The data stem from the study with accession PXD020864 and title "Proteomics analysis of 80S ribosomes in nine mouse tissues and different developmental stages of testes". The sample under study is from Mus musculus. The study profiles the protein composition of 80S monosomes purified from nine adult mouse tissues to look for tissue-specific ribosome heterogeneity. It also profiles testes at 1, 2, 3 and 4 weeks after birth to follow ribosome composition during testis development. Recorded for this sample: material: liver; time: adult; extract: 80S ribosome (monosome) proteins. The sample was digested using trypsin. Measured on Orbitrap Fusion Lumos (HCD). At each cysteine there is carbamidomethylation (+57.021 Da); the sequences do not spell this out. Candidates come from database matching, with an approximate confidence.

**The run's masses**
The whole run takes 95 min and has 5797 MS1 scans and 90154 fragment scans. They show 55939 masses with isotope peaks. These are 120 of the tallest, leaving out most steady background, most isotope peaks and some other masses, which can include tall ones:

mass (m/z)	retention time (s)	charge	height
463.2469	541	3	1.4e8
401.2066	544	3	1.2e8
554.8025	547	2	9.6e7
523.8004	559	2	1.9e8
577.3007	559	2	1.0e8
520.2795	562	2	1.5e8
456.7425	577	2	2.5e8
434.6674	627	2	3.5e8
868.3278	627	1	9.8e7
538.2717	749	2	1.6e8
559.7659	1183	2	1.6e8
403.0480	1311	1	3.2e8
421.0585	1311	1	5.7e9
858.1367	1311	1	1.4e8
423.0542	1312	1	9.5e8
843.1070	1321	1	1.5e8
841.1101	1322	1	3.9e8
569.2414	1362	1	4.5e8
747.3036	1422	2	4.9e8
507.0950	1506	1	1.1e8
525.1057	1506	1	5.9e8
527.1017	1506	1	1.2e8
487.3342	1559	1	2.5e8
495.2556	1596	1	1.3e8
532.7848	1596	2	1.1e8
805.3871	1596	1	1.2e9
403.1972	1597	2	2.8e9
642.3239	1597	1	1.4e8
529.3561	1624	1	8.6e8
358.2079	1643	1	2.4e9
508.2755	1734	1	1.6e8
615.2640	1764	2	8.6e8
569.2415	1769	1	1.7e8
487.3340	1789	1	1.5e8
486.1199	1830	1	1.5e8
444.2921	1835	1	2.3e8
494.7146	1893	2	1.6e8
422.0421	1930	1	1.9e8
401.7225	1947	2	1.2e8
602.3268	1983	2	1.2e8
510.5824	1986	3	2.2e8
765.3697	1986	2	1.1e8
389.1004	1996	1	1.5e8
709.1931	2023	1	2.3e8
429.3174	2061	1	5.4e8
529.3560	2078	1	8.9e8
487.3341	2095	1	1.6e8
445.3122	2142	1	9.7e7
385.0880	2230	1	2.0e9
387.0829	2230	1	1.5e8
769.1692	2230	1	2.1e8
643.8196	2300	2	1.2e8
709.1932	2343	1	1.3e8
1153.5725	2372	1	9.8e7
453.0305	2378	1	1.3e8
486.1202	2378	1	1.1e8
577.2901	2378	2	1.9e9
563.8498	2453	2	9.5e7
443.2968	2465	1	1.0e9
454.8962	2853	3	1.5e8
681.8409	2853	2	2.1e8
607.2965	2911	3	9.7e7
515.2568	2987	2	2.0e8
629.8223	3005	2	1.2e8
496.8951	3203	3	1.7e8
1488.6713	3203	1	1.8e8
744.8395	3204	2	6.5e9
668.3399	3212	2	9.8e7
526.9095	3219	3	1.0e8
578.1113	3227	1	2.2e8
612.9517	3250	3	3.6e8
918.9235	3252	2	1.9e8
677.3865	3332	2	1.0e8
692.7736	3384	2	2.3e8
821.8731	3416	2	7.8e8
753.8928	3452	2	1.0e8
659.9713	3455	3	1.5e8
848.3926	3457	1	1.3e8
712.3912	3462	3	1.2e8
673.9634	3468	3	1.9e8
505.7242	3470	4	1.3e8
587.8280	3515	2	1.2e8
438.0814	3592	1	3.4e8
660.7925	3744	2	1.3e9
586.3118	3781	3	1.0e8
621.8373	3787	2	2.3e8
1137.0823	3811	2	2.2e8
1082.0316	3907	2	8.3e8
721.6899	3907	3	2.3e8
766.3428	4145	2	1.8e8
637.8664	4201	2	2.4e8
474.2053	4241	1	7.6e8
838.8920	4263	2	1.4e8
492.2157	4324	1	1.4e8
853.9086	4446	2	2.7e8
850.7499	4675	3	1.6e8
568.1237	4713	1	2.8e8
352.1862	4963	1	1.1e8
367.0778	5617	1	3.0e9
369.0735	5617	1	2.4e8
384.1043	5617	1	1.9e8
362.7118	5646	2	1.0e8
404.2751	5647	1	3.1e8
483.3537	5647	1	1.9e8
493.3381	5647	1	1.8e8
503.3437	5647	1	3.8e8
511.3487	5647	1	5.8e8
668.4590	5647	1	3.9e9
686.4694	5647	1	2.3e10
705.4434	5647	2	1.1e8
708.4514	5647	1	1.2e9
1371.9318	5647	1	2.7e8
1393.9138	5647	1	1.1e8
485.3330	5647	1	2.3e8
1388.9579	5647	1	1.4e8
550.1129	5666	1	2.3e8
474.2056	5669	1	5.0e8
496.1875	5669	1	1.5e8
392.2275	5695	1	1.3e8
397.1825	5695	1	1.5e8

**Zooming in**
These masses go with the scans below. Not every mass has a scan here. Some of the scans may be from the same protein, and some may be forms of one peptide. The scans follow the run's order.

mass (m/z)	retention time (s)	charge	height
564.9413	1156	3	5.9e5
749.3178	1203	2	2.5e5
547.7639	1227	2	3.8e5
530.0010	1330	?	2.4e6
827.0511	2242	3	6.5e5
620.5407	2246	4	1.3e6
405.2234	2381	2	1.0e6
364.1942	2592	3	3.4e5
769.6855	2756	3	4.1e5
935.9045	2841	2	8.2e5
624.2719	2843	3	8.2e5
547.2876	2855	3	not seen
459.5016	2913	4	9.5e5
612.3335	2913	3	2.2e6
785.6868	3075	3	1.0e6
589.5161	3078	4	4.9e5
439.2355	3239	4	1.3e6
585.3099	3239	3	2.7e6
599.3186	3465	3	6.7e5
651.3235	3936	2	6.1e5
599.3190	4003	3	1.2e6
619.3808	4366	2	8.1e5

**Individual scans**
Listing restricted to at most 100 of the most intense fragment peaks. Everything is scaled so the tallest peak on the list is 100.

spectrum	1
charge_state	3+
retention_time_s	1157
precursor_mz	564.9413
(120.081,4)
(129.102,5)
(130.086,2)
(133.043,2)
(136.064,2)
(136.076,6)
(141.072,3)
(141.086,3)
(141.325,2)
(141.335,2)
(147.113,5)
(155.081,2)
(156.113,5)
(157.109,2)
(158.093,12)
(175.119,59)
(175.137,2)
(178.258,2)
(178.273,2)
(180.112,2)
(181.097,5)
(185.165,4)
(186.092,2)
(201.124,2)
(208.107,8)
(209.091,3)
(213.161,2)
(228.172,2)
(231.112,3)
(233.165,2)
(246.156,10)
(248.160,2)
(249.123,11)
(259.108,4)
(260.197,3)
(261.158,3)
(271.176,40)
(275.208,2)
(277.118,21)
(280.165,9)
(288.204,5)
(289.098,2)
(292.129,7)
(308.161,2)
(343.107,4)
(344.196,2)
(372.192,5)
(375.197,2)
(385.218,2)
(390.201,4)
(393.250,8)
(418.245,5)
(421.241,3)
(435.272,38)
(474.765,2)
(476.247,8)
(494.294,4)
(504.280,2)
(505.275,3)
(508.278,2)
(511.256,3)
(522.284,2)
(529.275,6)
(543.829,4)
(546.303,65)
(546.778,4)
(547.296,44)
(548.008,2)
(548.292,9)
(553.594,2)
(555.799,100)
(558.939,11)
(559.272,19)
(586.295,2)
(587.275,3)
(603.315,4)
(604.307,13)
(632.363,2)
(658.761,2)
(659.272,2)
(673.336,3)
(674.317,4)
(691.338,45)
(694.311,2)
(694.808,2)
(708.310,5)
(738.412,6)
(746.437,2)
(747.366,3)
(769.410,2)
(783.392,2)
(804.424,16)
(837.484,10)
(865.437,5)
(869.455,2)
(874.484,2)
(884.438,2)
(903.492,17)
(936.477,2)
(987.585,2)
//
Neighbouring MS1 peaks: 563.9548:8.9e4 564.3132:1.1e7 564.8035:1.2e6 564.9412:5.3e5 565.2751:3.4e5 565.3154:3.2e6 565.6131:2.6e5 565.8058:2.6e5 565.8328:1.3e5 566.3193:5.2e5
Fragment assignments: 147.113 y1 +K | 260.197 y2 +I | 632.363 y6 | 769.410 y7 +H | 385.218 y7++ | 884.438 y8 +D | 511.256 y9++ +H | 546.778 y10++ +A | 603.315 y11++ +L | 747.366 y13++ +CQ | 129.102 y1-H2O | 130.086 y1-NH3 | 343.107 b3-NH3 | 659.272 b12-NH3++ | 708.310 b13-H2O++ | 558.939 precursor-H2O+++ | 559.272 precursor-NH3+++ | 133.043 imm. C(cam)
Peptide candidates:
1) QACQLAHDHTDGVIK [highly likely, 90%]
Protein: Cytochrome P450 4A10 (Cyp4a10, O88833)

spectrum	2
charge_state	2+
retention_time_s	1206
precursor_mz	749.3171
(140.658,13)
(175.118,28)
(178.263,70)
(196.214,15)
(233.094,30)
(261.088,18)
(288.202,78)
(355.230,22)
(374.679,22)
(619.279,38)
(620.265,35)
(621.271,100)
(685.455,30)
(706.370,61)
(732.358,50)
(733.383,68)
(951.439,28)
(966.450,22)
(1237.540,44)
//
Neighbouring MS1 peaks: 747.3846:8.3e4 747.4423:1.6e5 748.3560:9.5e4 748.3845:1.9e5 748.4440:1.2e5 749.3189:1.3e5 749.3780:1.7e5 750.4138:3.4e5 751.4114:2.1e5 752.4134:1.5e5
Fragment assignments: 175.118 y1 +R | 288.202 y2 +L | 733.383 y6 | 951.439 y8 +SM | 1237.540 y11 +NGD | 619.279 y11++ | 261.088 b2 +ME | 233.094 a2
Peptide candidates:
1) MENGDSMSDKDLR [highly likely, 90%]
Protein: Cytochrome P450 4A10 (Cyp4a10, O88833)

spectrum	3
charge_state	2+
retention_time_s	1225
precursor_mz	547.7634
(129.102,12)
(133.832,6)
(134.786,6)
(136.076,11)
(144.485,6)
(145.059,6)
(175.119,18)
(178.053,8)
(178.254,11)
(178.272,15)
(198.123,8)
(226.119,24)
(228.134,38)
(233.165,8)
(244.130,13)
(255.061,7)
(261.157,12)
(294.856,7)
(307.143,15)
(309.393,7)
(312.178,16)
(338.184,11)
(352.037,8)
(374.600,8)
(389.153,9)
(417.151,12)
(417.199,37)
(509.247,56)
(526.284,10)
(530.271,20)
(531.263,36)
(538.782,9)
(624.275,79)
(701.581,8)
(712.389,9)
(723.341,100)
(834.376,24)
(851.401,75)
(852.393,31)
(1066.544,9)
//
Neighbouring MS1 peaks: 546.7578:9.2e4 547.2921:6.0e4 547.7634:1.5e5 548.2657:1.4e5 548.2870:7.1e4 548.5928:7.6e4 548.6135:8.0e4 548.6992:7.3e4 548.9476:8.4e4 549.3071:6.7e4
Fragment assignments: 175.119 y1 +R | 338.184 y2 +Y | 509.247 y4 +GN | 624.275 y5 +D | 723.341 y6 +V | 851.401 y7 +Q | 145.059 b2 +GS | 244.130 b3 +V | 834.376 y7-NH3 | 417.199 y7-H2O++ | 226.119 b3-H2O | 228.134 internal VQ | 136.076 imm. Y
Peptide candidates:
1) GSVQVDGNYR [almost certain, 99%]
Protein: Cytochrome P450 4A10 (Cyp4a10, O88833)

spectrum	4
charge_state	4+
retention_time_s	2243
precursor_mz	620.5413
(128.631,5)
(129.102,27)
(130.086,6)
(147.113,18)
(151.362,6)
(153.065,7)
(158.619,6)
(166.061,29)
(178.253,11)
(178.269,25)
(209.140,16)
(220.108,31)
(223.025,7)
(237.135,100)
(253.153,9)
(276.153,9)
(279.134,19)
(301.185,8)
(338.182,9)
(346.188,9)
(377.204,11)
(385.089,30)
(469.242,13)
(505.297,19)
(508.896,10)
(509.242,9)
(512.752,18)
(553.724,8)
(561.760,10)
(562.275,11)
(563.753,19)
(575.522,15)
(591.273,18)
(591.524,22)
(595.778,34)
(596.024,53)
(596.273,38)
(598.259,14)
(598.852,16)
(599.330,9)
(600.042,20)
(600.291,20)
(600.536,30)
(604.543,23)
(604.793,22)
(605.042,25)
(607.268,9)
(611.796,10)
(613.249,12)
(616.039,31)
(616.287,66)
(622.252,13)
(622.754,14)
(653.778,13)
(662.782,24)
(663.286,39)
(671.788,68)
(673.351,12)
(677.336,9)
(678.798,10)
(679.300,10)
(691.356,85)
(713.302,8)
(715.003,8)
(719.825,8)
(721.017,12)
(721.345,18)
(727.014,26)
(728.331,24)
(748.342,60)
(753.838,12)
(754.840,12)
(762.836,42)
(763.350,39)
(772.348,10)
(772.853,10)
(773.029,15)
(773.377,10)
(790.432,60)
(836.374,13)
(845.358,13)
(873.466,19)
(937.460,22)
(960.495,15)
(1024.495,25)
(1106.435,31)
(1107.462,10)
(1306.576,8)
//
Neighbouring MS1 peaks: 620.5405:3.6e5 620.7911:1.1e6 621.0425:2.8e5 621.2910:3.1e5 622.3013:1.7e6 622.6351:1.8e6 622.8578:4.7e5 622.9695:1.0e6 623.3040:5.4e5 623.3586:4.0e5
Fragment assignments: 147.113 y1 +K | 276.153 y2 +E | 377.204 y3 +T | 505.297 y4 +K | 253.153 y4++ | 691.356 y6 +AD | 346.188 y6++ | 790.432 y7 +V | 937.460 y8 +M[Oxidation] | 469.242 y8++ | 1024.495 y9 +S | 512.752 y9++ | 677.336 y12++ +SEL | 591.273 y15+++ +EEC | 748.342 y19+++ | 595.778 y20++++ +H | 237.135 b2 +VH | 338.182 b3 +T | 563.753 b9++ | 607.268 b10++ +S | 671.788 b11++ +E | 728.331 b12++ +L | 845.358 b14++ +SM[Oxidation] | 129.102 y1-H2O | 130.086 y1-NH3 | 673.351 y6-H2O | 873.466 y8-CH4SO | 960.495 y9-CH4SO | 598.259 b10-H2O++ | 662.782 b11-H2O++ | 663.286 b11-NH3++ | 719.825 b12-NH3++ | 762.836 b13-H2O++ | 836.374 b14-H2O++ | 209.140 a2 | 604.543 precursor-CH4SO++++ | 616.039 precursor-H2O++++ | 616.287 precursor-NH3++++ | 596.024 y20++++ M+1 | 596.273 y20++++ M+2 | 604.793 precursor-CH4SO++++ M+1 | 605.042 precursor-CH4SO++++ M+2
Peptide candidates:
1) VHTVRDEECSELSM[Oxidation]VADKTEK [almost certain, 99%]
Protein: Major urinary protein 17 (Mup17, B5X0G2)

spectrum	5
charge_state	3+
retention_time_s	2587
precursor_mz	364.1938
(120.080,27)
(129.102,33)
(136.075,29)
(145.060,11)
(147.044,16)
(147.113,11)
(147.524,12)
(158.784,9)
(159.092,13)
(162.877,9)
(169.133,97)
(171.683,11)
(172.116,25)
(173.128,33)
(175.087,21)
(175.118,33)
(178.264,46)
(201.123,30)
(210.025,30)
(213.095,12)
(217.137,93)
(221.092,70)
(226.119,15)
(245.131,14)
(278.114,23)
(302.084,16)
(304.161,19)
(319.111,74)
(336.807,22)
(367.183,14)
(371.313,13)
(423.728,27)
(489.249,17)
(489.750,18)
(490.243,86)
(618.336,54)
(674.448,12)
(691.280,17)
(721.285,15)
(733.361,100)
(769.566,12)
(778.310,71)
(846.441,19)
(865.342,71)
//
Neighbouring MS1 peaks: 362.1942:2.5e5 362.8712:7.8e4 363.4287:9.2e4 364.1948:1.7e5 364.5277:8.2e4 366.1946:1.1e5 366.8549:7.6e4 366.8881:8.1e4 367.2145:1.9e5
Fragment assignments: 175.118 y1 +R | 304.161 y2 +E | 490.243 y3 +W | 618.336 y4 +K | 733.361 y5 +D | 367.183 y5++ | 846.441 y6 +L | 423.728 y6++ | 489.249 y7++ +M | 245.131 b2 +LM | 217.137 a2 | 159.092 imm. W | 489.750 y7++ M+1
Peptide candidates:
1) LMLDKWER [almost certain, 99%]
Protein: Cytochrome P450 4A10 (Cyp4a10, O88833)

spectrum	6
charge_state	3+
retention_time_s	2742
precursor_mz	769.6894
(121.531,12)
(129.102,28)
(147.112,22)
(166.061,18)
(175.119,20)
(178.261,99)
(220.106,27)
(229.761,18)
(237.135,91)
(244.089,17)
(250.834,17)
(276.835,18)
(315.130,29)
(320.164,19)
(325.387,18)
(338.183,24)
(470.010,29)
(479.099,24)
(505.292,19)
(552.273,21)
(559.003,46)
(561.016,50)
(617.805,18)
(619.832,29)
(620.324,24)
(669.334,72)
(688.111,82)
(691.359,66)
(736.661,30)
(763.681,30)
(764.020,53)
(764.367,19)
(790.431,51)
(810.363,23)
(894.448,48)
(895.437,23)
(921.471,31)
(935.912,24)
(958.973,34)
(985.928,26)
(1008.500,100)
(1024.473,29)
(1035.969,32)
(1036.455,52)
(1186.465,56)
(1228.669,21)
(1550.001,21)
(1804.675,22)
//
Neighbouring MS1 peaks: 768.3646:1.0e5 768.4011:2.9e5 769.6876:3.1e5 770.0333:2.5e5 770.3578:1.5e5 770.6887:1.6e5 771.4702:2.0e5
Fragment assignments: 147.112 y1 +K | 505.292 y4 +KTE | 620.324 y5 +D | 691.359 y6 +A | 790.431 y7 +V | 921.471 y8 +M | 1008.500 y9 +S | 669.334 y12++ +SEL | 935.912 y16++ | 1035.969 y18++ +TV | 736.661 y19+++ +H | 237.135 b2 +VH | 338.183 b3 +T | 552.273 b5 +VD | 810.363 b7 +EE | 1186.465 b10 +CSE | 129.102 y1-H2O | 763.681 precursor-H2O+++ | 764.020 precursor-NH3+++
Peptide candidates:
1) VHTVDEECSELSMVADKTEK [almost certain, 99%]
Protein: a variant or close relative of Major urinary protein 17 (Mup17, B5X0G2)

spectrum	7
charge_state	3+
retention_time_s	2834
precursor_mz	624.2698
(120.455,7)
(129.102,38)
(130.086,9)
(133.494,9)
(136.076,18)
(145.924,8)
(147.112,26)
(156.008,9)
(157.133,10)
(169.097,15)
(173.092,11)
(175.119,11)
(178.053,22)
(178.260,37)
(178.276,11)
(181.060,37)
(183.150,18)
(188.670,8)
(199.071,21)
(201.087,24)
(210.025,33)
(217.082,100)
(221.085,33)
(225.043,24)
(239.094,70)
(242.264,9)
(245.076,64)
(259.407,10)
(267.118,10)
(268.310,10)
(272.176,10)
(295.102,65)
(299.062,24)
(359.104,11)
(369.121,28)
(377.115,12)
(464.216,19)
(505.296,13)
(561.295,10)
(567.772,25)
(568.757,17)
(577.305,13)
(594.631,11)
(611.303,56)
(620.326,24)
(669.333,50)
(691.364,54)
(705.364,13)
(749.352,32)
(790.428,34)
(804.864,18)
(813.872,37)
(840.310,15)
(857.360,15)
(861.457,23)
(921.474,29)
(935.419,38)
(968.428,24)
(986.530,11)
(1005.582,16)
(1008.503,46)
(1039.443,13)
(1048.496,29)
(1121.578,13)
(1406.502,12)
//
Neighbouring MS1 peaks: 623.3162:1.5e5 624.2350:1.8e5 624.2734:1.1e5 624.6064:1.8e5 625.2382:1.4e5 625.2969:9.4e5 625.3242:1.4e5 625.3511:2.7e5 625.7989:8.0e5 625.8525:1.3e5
Against scan 6, the neutral mass is about 436.26 Da lighter. Recurring here: scan 6's y1, y4, y5, y6, y7, y8, y9 and y12++.
Fragment assignments: 147.112 y1 +K | 505.296 y4 +KTE | 620.326 y5 +D | 691.364 y6 +A | 790.428 y7 +V | 921.474 y8 +M | 1008.503 y9 +S | 1121.578 y10 +L | 561.295 y10++ | 669.333 y12++ +SE | 749.352 y13++ +C | 813.872 y14++ +E | 245.076 b2 +DE | 129.102 y1-H2O | 130.086 y1-NH3 | 804.864 y14-H2O++ | 217.082 a2
Peptide candidates:
1) DEECSELSMVADKTEK [almost certain, 99%]
Protein: Major urinary protein 17 (Mup17, B5X0G2) (or a close relative)

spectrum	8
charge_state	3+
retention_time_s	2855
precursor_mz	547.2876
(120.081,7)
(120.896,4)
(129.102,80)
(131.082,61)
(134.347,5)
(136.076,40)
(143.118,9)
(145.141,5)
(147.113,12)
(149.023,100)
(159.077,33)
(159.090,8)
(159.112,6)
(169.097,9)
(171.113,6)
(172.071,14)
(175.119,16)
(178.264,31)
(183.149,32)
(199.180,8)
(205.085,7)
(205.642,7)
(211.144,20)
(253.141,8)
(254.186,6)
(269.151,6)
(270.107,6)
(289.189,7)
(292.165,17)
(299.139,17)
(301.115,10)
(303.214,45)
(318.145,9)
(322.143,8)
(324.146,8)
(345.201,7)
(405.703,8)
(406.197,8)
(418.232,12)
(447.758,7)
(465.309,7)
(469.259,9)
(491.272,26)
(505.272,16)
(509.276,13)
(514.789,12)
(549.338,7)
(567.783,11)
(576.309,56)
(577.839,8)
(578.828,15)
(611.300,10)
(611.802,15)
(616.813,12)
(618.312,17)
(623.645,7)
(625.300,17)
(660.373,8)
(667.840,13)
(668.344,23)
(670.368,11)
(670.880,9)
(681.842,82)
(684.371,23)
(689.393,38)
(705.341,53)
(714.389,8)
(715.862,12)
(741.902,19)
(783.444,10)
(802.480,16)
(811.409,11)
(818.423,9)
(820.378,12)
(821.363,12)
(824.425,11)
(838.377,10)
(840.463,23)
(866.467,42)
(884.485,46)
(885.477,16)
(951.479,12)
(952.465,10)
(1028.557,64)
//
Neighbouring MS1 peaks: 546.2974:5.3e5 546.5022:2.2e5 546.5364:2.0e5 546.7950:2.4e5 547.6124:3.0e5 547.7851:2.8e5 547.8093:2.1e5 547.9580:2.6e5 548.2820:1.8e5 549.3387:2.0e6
Fragment assignments: 175.119 y1 +R | 303.214 y2 +K | 505.272 y4 +SD | 253.141 y4++ | 576.309 y5 +A | 689.393 y6 +L | 345.201 y6++ | 802.480 y7 +I | 670.368 y11++ | 509.276 y13+++ +GE | 172.071 b2 +NG | 301.115 b3 +E | 838.377 b7 | 951.479 b8 +I | 820.378 b7-H2O | 821.363 b7-NH3 | 159.090 imm. W
Peptide candidates:
1) NGEWHTIILASDKR [almost certain, 99%]
Protein: Major urinary protein 17 (Mup17, B5X0G2) (or a close relative)

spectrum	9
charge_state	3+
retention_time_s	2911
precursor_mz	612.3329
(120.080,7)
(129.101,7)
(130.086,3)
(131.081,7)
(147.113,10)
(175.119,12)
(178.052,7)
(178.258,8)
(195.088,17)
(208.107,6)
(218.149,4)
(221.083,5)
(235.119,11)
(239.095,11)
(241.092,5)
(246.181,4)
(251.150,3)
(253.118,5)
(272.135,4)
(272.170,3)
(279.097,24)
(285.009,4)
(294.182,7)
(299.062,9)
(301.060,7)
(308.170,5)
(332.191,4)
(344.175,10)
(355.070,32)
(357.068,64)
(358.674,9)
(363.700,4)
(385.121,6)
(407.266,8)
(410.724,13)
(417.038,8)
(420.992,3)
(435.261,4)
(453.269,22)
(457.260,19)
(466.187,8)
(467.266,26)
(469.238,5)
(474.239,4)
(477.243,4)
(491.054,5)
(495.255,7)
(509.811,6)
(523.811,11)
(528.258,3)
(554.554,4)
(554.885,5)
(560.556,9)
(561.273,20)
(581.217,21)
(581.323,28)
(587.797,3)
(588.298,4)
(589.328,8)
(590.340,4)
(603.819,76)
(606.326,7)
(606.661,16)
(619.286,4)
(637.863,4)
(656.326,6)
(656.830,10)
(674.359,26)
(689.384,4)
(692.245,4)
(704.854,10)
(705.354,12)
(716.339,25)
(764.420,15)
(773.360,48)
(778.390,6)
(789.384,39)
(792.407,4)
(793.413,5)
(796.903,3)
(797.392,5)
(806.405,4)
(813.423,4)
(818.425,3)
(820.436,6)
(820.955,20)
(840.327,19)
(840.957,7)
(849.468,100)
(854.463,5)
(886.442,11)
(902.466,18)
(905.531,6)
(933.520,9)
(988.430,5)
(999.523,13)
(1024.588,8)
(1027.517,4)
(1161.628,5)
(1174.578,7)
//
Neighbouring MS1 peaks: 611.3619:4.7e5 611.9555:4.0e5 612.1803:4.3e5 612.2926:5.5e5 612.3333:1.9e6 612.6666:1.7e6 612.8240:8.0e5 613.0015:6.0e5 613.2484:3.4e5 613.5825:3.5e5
Fragment assignments: 175.119 y1 +R | 474.239 y4 +NAN | 561.273 y5 +S | 674.359 y6 +L | 789.384 y7 +D | 902.466 y8 +I | 764.420 y13++ | 820.955 y14++ +I | 849.468 y15++ +G | 195.088 b2 +HG | 308.170 b3 +I | 820.436 b7 | 410.724 b7++ | 933.520 b8 +I | 467.266 b8++ | 523.811 b9++ +I | 1161.628 b10 +D | 581.323 b10++ | 637.863 b11++ +L | 272.135 y2-NH3 | 840.957 y15-NH3++ | 905.531 a8 | 606.326 precursor-H2O+++ | 606.661 precursor-NH3+++
Peptide candidates:
1) HGILRENIIDLSNANR [almost certain, 99%]
Protein: Major urinary protein 17 (Mup17, B5X0G2) (or a close relative)
Apparently also in the isolation window: QPLLGPPESMR (2+), giving 619.286 y5 | 716.339 y6 | 773.360 y7 | 886.442 y8 | 999.523 y9

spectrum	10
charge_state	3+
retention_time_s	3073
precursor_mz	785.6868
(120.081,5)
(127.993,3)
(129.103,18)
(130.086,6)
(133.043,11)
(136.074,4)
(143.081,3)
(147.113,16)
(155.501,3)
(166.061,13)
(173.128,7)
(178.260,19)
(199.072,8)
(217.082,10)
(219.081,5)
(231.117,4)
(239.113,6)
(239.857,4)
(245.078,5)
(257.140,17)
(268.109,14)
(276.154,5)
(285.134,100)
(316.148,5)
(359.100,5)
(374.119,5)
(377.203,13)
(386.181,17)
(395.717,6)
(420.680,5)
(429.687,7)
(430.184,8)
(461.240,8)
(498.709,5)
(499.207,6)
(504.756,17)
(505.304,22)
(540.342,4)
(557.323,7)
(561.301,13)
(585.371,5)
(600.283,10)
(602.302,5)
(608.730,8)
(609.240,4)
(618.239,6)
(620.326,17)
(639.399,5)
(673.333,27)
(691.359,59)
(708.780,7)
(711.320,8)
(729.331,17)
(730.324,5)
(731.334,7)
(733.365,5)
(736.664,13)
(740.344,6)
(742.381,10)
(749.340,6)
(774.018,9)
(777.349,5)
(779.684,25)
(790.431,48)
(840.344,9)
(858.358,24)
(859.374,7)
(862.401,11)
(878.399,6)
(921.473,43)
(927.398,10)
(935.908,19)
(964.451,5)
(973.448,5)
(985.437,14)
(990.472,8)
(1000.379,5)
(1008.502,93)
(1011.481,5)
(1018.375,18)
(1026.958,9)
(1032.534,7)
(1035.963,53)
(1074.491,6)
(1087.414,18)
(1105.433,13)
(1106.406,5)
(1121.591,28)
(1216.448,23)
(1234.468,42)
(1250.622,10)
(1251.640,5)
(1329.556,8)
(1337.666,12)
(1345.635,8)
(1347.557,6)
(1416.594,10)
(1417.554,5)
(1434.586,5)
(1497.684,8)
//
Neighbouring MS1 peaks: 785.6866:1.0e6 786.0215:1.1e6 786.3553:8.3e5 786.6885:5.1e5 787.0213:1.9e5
Relative to scan 7, the neutral mass is about 484.25 Da heavier. Shared peaks include scan 7's y5, y6, y7, y8, y9, y10, y10++ and y13++. Shifted by that mass: scan 7's b2 to 729.331 (b6 here).
Fragment assignments: 147.113 y1 +K | 276.154 y2 +E | 377.203 y3 +T | 505.304 y4 +K | 620.326 y5 +D | 691.359 y6 +A | 790.431 y7 +V | 395.717 y7++ | 921.473 y8 +M | 461.240 y8++ | 1008.502 y9 +S | 504.756 y9++ | 1121.591 y10 +L | 561.301 y10++ | 1250.622 y11 +E | 1337.666 y12 +S | 1497.684 y13 +C | 749.340 y13++ | 878.399 y15++ +EE | 935.908 y16++ +D | 985.437 y17++ +V | 1035.963 y18++ +T | 736.664 y19+++ +H | 285.134 b2 +FH | 386.181 b3 +T | 600.283 b5 +VD | 729.331 b6 +E | 858.358 b7 +E | 429.687 b7++ | 1018.375 b8 +C | 1105.433 b9 +S | 1234.468 b10 +E | 1347.557 b11 +L | 1434.586 b12 +S | 129.103 y1-H2O | 130.086 y1-NH3 | 740.344 y13-H2O++ | 927.398 y16-NH3++ | 1026.958 y18-H2O++ | 711.320 b6-H2O | 840.344 b7-H2O | 420.680 b7-H2O++ | 1000.379 b8-H2O | 1087.414 b9-H2O | 1216.448 b10-H2O | 608.730 b10-H2O++ | 1329.556 b11-H2O | 1416.594 b12-H2O | 708.780 b12-H2O++ | 859.374 b15-H2O++ | 257.140 a2 | 779.684 precursor-H2O+++ | 199.072 internal SE-H2O | 217.082 internal SE | 219.081 internal SM | 231.117 internal MV | 239.113 internal HT | 245.078 internal DE | 316.148 internal TVD | 374.119 internal DEE | 120.081 imm. F | 133.043 imm. C(cam) | 430.184 b7++ M+1
Peptide candidates:
1) FHTVDEECSELSMVADKTEK [almost certain, 99%]
Protein: a variant or close relative of Major urinary protein 17 (Mup17, B5X0G2)

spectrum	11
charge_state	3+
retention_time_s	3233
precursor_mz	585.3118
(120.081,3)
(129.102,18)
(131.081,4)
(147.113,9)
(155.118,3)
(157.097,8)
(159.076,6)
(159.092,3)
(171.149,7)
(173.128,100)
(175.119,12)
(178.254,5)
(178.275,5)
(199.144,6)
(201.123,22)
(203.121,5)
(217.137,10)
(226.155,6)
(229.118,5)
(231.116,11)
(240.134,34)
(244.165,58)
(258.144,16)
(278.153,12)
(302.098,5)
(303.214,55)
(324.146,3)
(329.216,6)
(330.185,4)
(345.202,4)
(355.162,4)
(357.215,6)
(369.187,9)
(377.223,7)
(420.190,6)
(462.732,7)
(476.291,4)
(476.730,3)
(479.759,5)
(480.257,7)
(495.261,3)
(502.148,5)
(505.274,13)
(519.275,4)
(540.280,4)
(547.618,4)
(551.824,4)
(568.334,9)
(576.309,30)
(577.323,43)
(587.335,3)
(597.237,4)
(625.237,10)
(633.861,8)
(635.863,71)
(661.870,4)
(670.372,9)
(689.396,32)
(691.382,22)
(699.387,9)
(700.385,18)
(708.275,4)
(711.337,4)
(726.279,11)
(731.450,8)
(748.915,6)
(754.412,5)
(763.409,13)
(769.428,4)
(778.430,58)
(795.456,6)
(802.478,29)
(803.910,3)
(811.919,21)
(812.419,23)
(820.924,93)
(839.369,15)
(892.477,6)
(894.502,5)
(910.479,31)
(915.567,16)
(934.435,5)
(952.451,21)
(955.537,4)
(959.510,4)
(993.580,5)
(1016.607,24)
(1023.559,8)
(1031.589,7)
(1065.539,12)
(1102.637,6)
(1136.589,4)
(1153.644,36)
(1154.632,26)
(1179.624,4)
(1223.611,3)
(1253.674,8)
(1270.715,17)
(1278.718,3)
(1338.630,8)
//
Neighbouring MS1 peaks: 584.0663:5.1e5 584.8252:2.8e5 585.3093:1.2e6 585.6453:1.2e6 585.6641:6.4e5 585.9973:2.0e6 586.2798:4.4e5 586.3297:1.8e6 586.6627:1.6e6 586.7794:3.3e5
Compared with scan 8, this peptide measures about 114.07 Da heavier. The peaks in common include scan 8's y1, y2, y4, y5, y6, y6++, y7 and y11++. Moved by the same mass: that scan's b7 to 952.451 (b8 here), b8 to 1065.539 (b9 here).
Fragment assignments: 175.119 y1 +R | 303.214 y2 +K | 505.274 y4 +SD | 576.309 y5 +A | 689.396 y6 +L | 345.202 y6++ | 802.478 y7 +I | 915.567 y8 +I | 1016.607 y9 +T | 670.372 y11++ +WH | 763.409 y13++ +GE | 820.924 y14++ +N[Deamidated] | 547.618 y14+++ | 229.118 b2 +IN[Deamidated] | 839.369 b7 | 420.190 b7++ | 952.451 b8 +I | 476.730 b8++ | 1065.539 b9 +I | 568.334 y10-H2O++ | 661.870 y11-NH3++ | 754.412 y13-H2O++ | 811.919 y14-H2O++ | 812.419 y14-NH3++ | 934.435 b8-H2O | 201.123 a2 | 258.144 a3 | 302.098 internal N[Deamidated]GE | 159.092 imm. W
Peptide candidates:
1) IN[Deamidated]GEWHTIILASDKR [almost certain, 99%]
Protein: Major urinary protein 17 (Mup17, B5X0G2) (or a close relative)

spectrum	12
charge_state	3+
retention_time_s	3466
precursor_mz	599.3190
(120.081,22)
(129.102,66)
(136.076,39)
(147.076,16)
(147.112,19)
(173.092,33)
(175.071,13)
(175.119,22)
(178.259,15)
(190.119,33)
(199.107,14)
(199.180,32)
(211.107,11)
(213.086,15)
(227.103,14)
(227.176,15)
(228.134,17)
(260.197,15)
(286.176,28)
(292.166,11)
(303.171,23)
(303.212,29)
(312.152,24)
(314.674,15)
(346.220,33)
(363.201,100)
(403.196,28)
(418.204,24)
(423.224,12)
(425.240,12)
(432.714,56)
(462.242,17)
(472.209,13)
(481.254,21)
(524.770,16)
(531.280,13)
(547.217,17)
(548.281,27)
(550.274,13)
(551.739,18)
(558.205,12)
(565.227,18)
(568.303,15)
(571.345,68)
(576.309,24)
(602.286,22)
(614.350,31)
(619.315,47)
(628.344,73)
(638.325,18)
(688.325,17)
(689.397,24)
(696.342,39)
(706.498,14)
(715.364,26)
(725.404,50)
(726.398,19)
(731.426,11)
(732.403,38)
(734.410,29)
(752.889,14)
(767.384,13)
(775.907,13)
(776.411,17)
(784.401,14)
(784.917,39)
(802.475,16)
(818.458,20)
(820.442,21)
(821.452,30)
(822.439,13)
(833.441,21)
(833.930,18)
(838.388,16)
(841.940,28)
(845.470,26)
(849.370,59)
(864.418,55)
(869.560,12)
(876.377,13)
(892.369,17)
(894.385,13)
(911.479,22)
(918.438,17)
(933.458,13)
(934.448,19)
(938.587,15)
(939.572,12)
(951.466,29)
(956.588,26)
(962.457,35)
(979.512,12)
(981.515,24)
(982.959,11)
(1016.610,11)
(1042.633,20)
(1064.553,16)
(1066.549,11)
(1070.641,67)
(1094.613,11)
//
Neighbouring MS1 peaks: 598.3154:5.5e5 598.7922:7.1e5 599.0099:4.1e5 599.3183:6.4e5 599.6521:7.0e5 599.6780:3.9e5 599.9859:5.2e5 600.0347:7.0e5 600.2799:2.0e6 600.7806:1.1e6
Compared with scan 8, the neutral mass is about 156.09 Da heavier. The peaks in common include that scan's y1. Shifted by that mass: scan 8's y5 to 732.403 (y6 here), y6 to 845.470 (y7 here).
Fragment assignments: 175.119 y1 +R | 346.220 y2 +K[Carbamyl] | 548.281 y4 +SD | 619.315 y5 +A | 732.403 y6 +L | 845.470 y7 +I | 784.917 y13++ | 841.940 y14++ +N | 228.134 b2 +IN | 838.388 b7 | 951.466 b8 +I | 1064.553 b9 +I | 602.286 y5-NH3 | 715.364 y6-NH3 | 775.907 y13-H2O++ | 776.411 y13-NH3++ | 211.107 b2-NH3 | 933.458 b8-H2O | 934.448 b8-NH3
Peptide candidates:
1) INGEWHTIILASDK[Carbamyl]R [highly likely, 90%]
Protein: Major urinary protein 17 (Mup17, B5X0G2) (or a close relative)

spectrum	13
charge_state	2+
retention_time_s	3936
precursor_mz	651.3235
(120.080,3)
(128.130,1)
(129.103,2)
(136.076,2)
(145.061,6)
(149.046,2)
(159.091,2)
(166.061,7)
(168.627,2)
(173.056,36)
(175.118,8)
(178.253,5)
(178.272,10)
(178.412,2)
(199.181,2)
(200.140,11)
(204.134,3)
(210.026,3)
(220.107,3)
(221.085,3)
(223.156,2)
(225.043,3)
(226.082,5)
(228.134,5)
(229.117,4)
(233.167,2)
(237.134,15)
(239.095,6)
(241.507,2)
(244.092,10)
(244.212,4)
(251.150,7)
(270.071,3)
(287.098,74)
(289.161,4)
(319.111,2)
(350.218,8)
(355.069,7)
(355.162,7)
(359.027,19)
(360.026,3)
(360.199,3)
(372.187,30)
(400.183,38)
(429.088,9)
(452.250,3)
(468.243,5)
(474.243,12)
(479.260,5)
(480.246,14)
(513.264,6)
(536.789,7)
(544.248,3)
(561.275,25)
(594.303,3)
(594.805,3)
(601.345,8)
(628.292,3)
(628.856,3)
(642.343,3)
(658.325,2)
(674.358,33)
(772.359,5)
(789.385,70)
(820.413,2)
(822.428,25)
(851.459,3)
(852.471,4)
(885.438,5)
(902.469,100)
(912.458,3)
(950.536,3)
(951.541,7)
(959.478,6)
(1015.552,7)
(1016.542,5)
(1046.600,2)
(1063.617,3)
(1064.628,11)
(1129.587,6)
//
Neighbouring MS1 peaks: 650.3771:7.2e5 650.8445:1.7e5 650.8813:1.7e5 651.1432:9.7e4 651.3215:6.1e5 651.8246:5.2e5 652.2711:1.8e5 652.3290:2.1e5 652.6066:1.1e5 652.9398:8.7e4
Relative to scan 9, the neutral mass is about 533.34 Da lighter. Shared peaks include that scan's y1, y4, y5, y6, y7 and y8. Moved by the same mass: scan 9's b7 to 287.098 (b2 here), b8 to 400.183 (b3 here), b10 to 628.292 (b5 here).
Fragment assignments: 175.118 y1 +R | 289.161 y2 +N | 360.199 y3 +A | 474.243 y4 +N | 561.275 y5 +S | 674.358 y6 +L | 789.385 y7 +D | 902.469 y8 +I | 1015.552 y9 +I | 1129.587 y10 +N | 173.056 b1 +[Carbamyl]-E | 287.098 b2 +N | 400.183 b3 +I | 513.264 b4 +I | 628.292 b5 +D | 544.248 y5-NH3 | 772.359 y7-NH3 | 885.438 y8-NH3 | 270.071 b2-NH3 | 145.061 a1 | 372.187 a3 | 200.140 internal NI-CO | 228.134 internal NI | 229.117 internal ID
Peptide candidates:
1) [Carbamyl]-ENIIDLSNANR [highly likely, 90%]
Protein: Major urinary protein 17 (Mup17, B5X0G2) (or a close relative)

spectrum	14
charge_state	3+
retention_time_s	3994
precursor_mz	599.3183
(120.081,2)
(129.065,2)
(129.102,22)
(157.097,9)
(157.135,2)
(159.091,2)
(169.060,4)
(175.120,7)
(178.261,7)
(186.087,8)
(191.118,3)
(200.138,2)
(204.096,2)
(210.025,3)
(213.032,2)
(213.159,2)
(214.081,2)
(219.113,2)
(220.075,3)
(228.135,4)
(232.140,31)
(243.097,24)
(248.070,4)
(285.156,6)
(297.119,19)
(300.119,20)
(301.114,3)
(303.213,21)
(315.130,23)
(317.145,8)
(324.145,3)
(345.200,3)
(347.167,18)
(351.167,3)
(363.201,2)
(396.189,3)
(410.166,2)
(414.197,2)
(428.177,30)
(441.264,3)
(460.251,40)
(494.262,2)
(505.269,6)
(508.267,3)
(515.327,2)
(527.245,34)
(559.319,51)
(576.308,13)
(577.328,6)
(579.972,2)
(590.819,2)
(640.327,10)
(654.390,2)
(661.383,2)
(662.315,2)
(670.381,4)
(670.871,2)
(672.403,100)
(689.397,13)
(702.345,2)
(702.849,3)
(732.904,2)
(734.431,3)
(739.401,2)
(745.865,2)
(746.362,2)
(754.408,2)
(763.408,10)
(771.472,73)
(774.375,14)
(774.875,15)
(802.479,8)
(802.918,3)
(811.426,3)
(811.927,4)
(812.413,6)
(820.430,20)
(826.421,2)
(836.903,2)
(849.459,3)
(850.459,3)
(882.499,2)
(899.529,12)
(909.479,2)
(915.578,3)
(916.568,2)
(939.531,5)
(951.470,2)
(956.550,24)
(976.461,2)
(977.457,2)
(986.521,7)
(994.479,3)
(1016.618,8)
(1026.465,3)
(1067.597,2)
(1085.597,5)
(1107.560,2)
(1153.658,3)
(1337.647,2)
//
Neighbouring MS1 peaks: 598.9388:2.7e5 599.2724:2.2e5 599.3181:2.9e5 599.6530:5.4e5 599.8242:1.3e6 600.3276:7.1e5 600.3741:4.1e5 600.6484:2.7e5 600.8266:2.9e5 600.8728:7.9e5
Compared with scan 11, the neutral mass is about 42.02 Da heavier. The peaks in common include that scan's y5, y6, y6++, y7, y8, y9, y11++ and y13++. Moved by the same mass: that scan's b8 to 994.479, b9 to 1107.560.
Fragment assignments: 175.120 y1 +R | 303.213 y2 +K | 505.269 y4 +SD | 576.308 y5 +A | 689.397 y6 +L | 345.200 y6++ | 802.479 y7 +I | 915.578 y8 +I | 1016.618 y9 +T | 1153.658 y10 +H | 577.328 y10++ | 670.381 y11++ +W | 763.408 y13++ +GE | 820.430 y14++ +N | 157.097 b1 +[Carbamyl]-I | 994.479 b8 | 1107.560 b9 +I | 811.426 b14++ | 661.383 y11-H2O++ | 754.408 y13-H2O++ | 811.927 y14-NH3++ | 976.461 b8-H2O | 977.457 b8-NH3 | 802.918 b14-NH3++ | 129.102 a1 | 301.114 internal NGE | 159.091 imm. W
Peptide candidates:
1) [Carbamyl]-INGEWHTIILASDKR [highly likely, 90%]
Protein: Major urinary protein 17 (Mup17, B5X0G2) (or a close relative)

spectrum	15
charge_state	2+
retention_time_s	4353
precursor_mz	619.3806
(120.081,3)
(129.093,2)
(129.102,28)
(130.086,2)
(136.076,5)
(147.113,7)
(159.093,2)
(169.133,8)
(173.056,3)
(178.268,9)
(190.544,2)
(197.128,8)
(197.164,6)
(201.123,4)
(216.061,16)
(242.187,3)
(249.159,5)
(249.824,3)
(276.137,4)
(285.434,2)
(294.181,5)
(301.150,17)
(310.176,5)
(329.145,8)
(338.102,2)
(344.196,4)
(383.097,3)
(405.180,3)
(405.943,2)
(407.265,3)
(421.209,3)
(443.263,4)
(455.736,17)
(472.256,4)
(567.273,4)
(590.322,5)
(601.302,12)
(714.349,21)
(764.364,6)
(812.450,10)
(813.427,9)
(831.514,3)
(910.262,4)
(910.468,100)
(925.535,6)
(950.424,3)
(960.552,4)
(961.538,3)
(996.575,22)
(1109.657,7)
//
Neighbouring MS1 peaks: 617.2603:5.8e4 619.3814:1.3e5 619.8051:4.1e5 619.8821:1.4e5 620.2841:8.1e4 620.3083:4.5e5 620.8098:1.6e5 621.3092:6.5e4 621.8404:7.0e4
Fragment assignments: -
Peptide candidates: unidentified

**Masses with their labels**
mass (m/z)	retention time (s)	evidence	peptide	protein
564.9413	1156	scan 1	QACQLAHDHTDGVIK	Cyp4a10
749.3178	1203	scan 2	MENGDSMSDKDLR	Cyp4a10
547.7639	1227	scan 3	GSVQVDGNYR	Cyp4a10
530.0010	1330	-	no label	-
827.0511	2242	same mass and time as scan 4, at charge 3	VHTVRDEECSELSM[Oxidation]VADKTEK	Mup17
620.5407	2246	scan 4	VHTVRDEECSELSM[Oxidation]VADKTEK	Mup17
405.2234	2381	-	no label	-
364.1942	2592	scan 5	LMLDKWER	Cyp4a10
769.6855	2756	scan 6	VHTVDEECSELSMVADKTEK	a variant or close relative of Mup17
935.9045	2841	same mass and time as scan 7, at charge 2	DEECSELSMVADKTEK	Mup17 (or a close relative)
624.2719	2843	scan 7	DEECSELSMVADKTEK	Mup17 (or a close relative)
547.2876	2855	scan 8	NGEWHTIILASDKR	Mup17 (or a close relative)
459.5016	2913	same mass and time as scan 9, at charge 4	HGILRENIIDLSNANR	Mup17 (or a close relative)
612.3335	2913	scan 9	HGILRENIIDLSNANR	Mup17 (or a close relative)
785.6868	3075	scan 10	FHTVDEECSELSMVADKTEK	a variant or close relative of Mup17
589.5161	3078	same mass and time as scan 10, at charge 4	FHTVDEECSELSMVADKTEK	a variant or close relative of Mup17
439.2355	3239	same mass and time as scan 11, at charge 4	IN[Deamidated]GEWHTIILASDKR	Mup17 (or a close relative)
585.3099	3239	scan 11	IN[Deamidated]GEWHTIILASDKR	Mup17 (or a close relative)
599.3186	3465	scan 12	INGEWHTIILASDK[Carbamyl]R	Mup17 (or a close relative)
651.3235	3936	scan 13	[Carbamyl]-ENIIDLSNANR	Mup17 (or a close relative)
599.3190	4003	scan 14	[Carbamyl]-INGEWHTIILASDKR	Mup17 (or a close relative)
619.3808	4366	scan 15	no label	-

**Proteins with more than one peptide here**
- Scans 1, 2, 3 and 5: 4 peptides of Cytochrome P450 4A10 (Cyp4a10, O88833). These scans cover residues 167-174, 205-214, 253-267 and 299-311 of its 509 residues.
- Scans 4, 6, 7, 8, 9, 10, 11, 12, 13 and 14: 8 peptides of Major urinary protein 17 (Mup17, B5X0G2) or of its close relatives.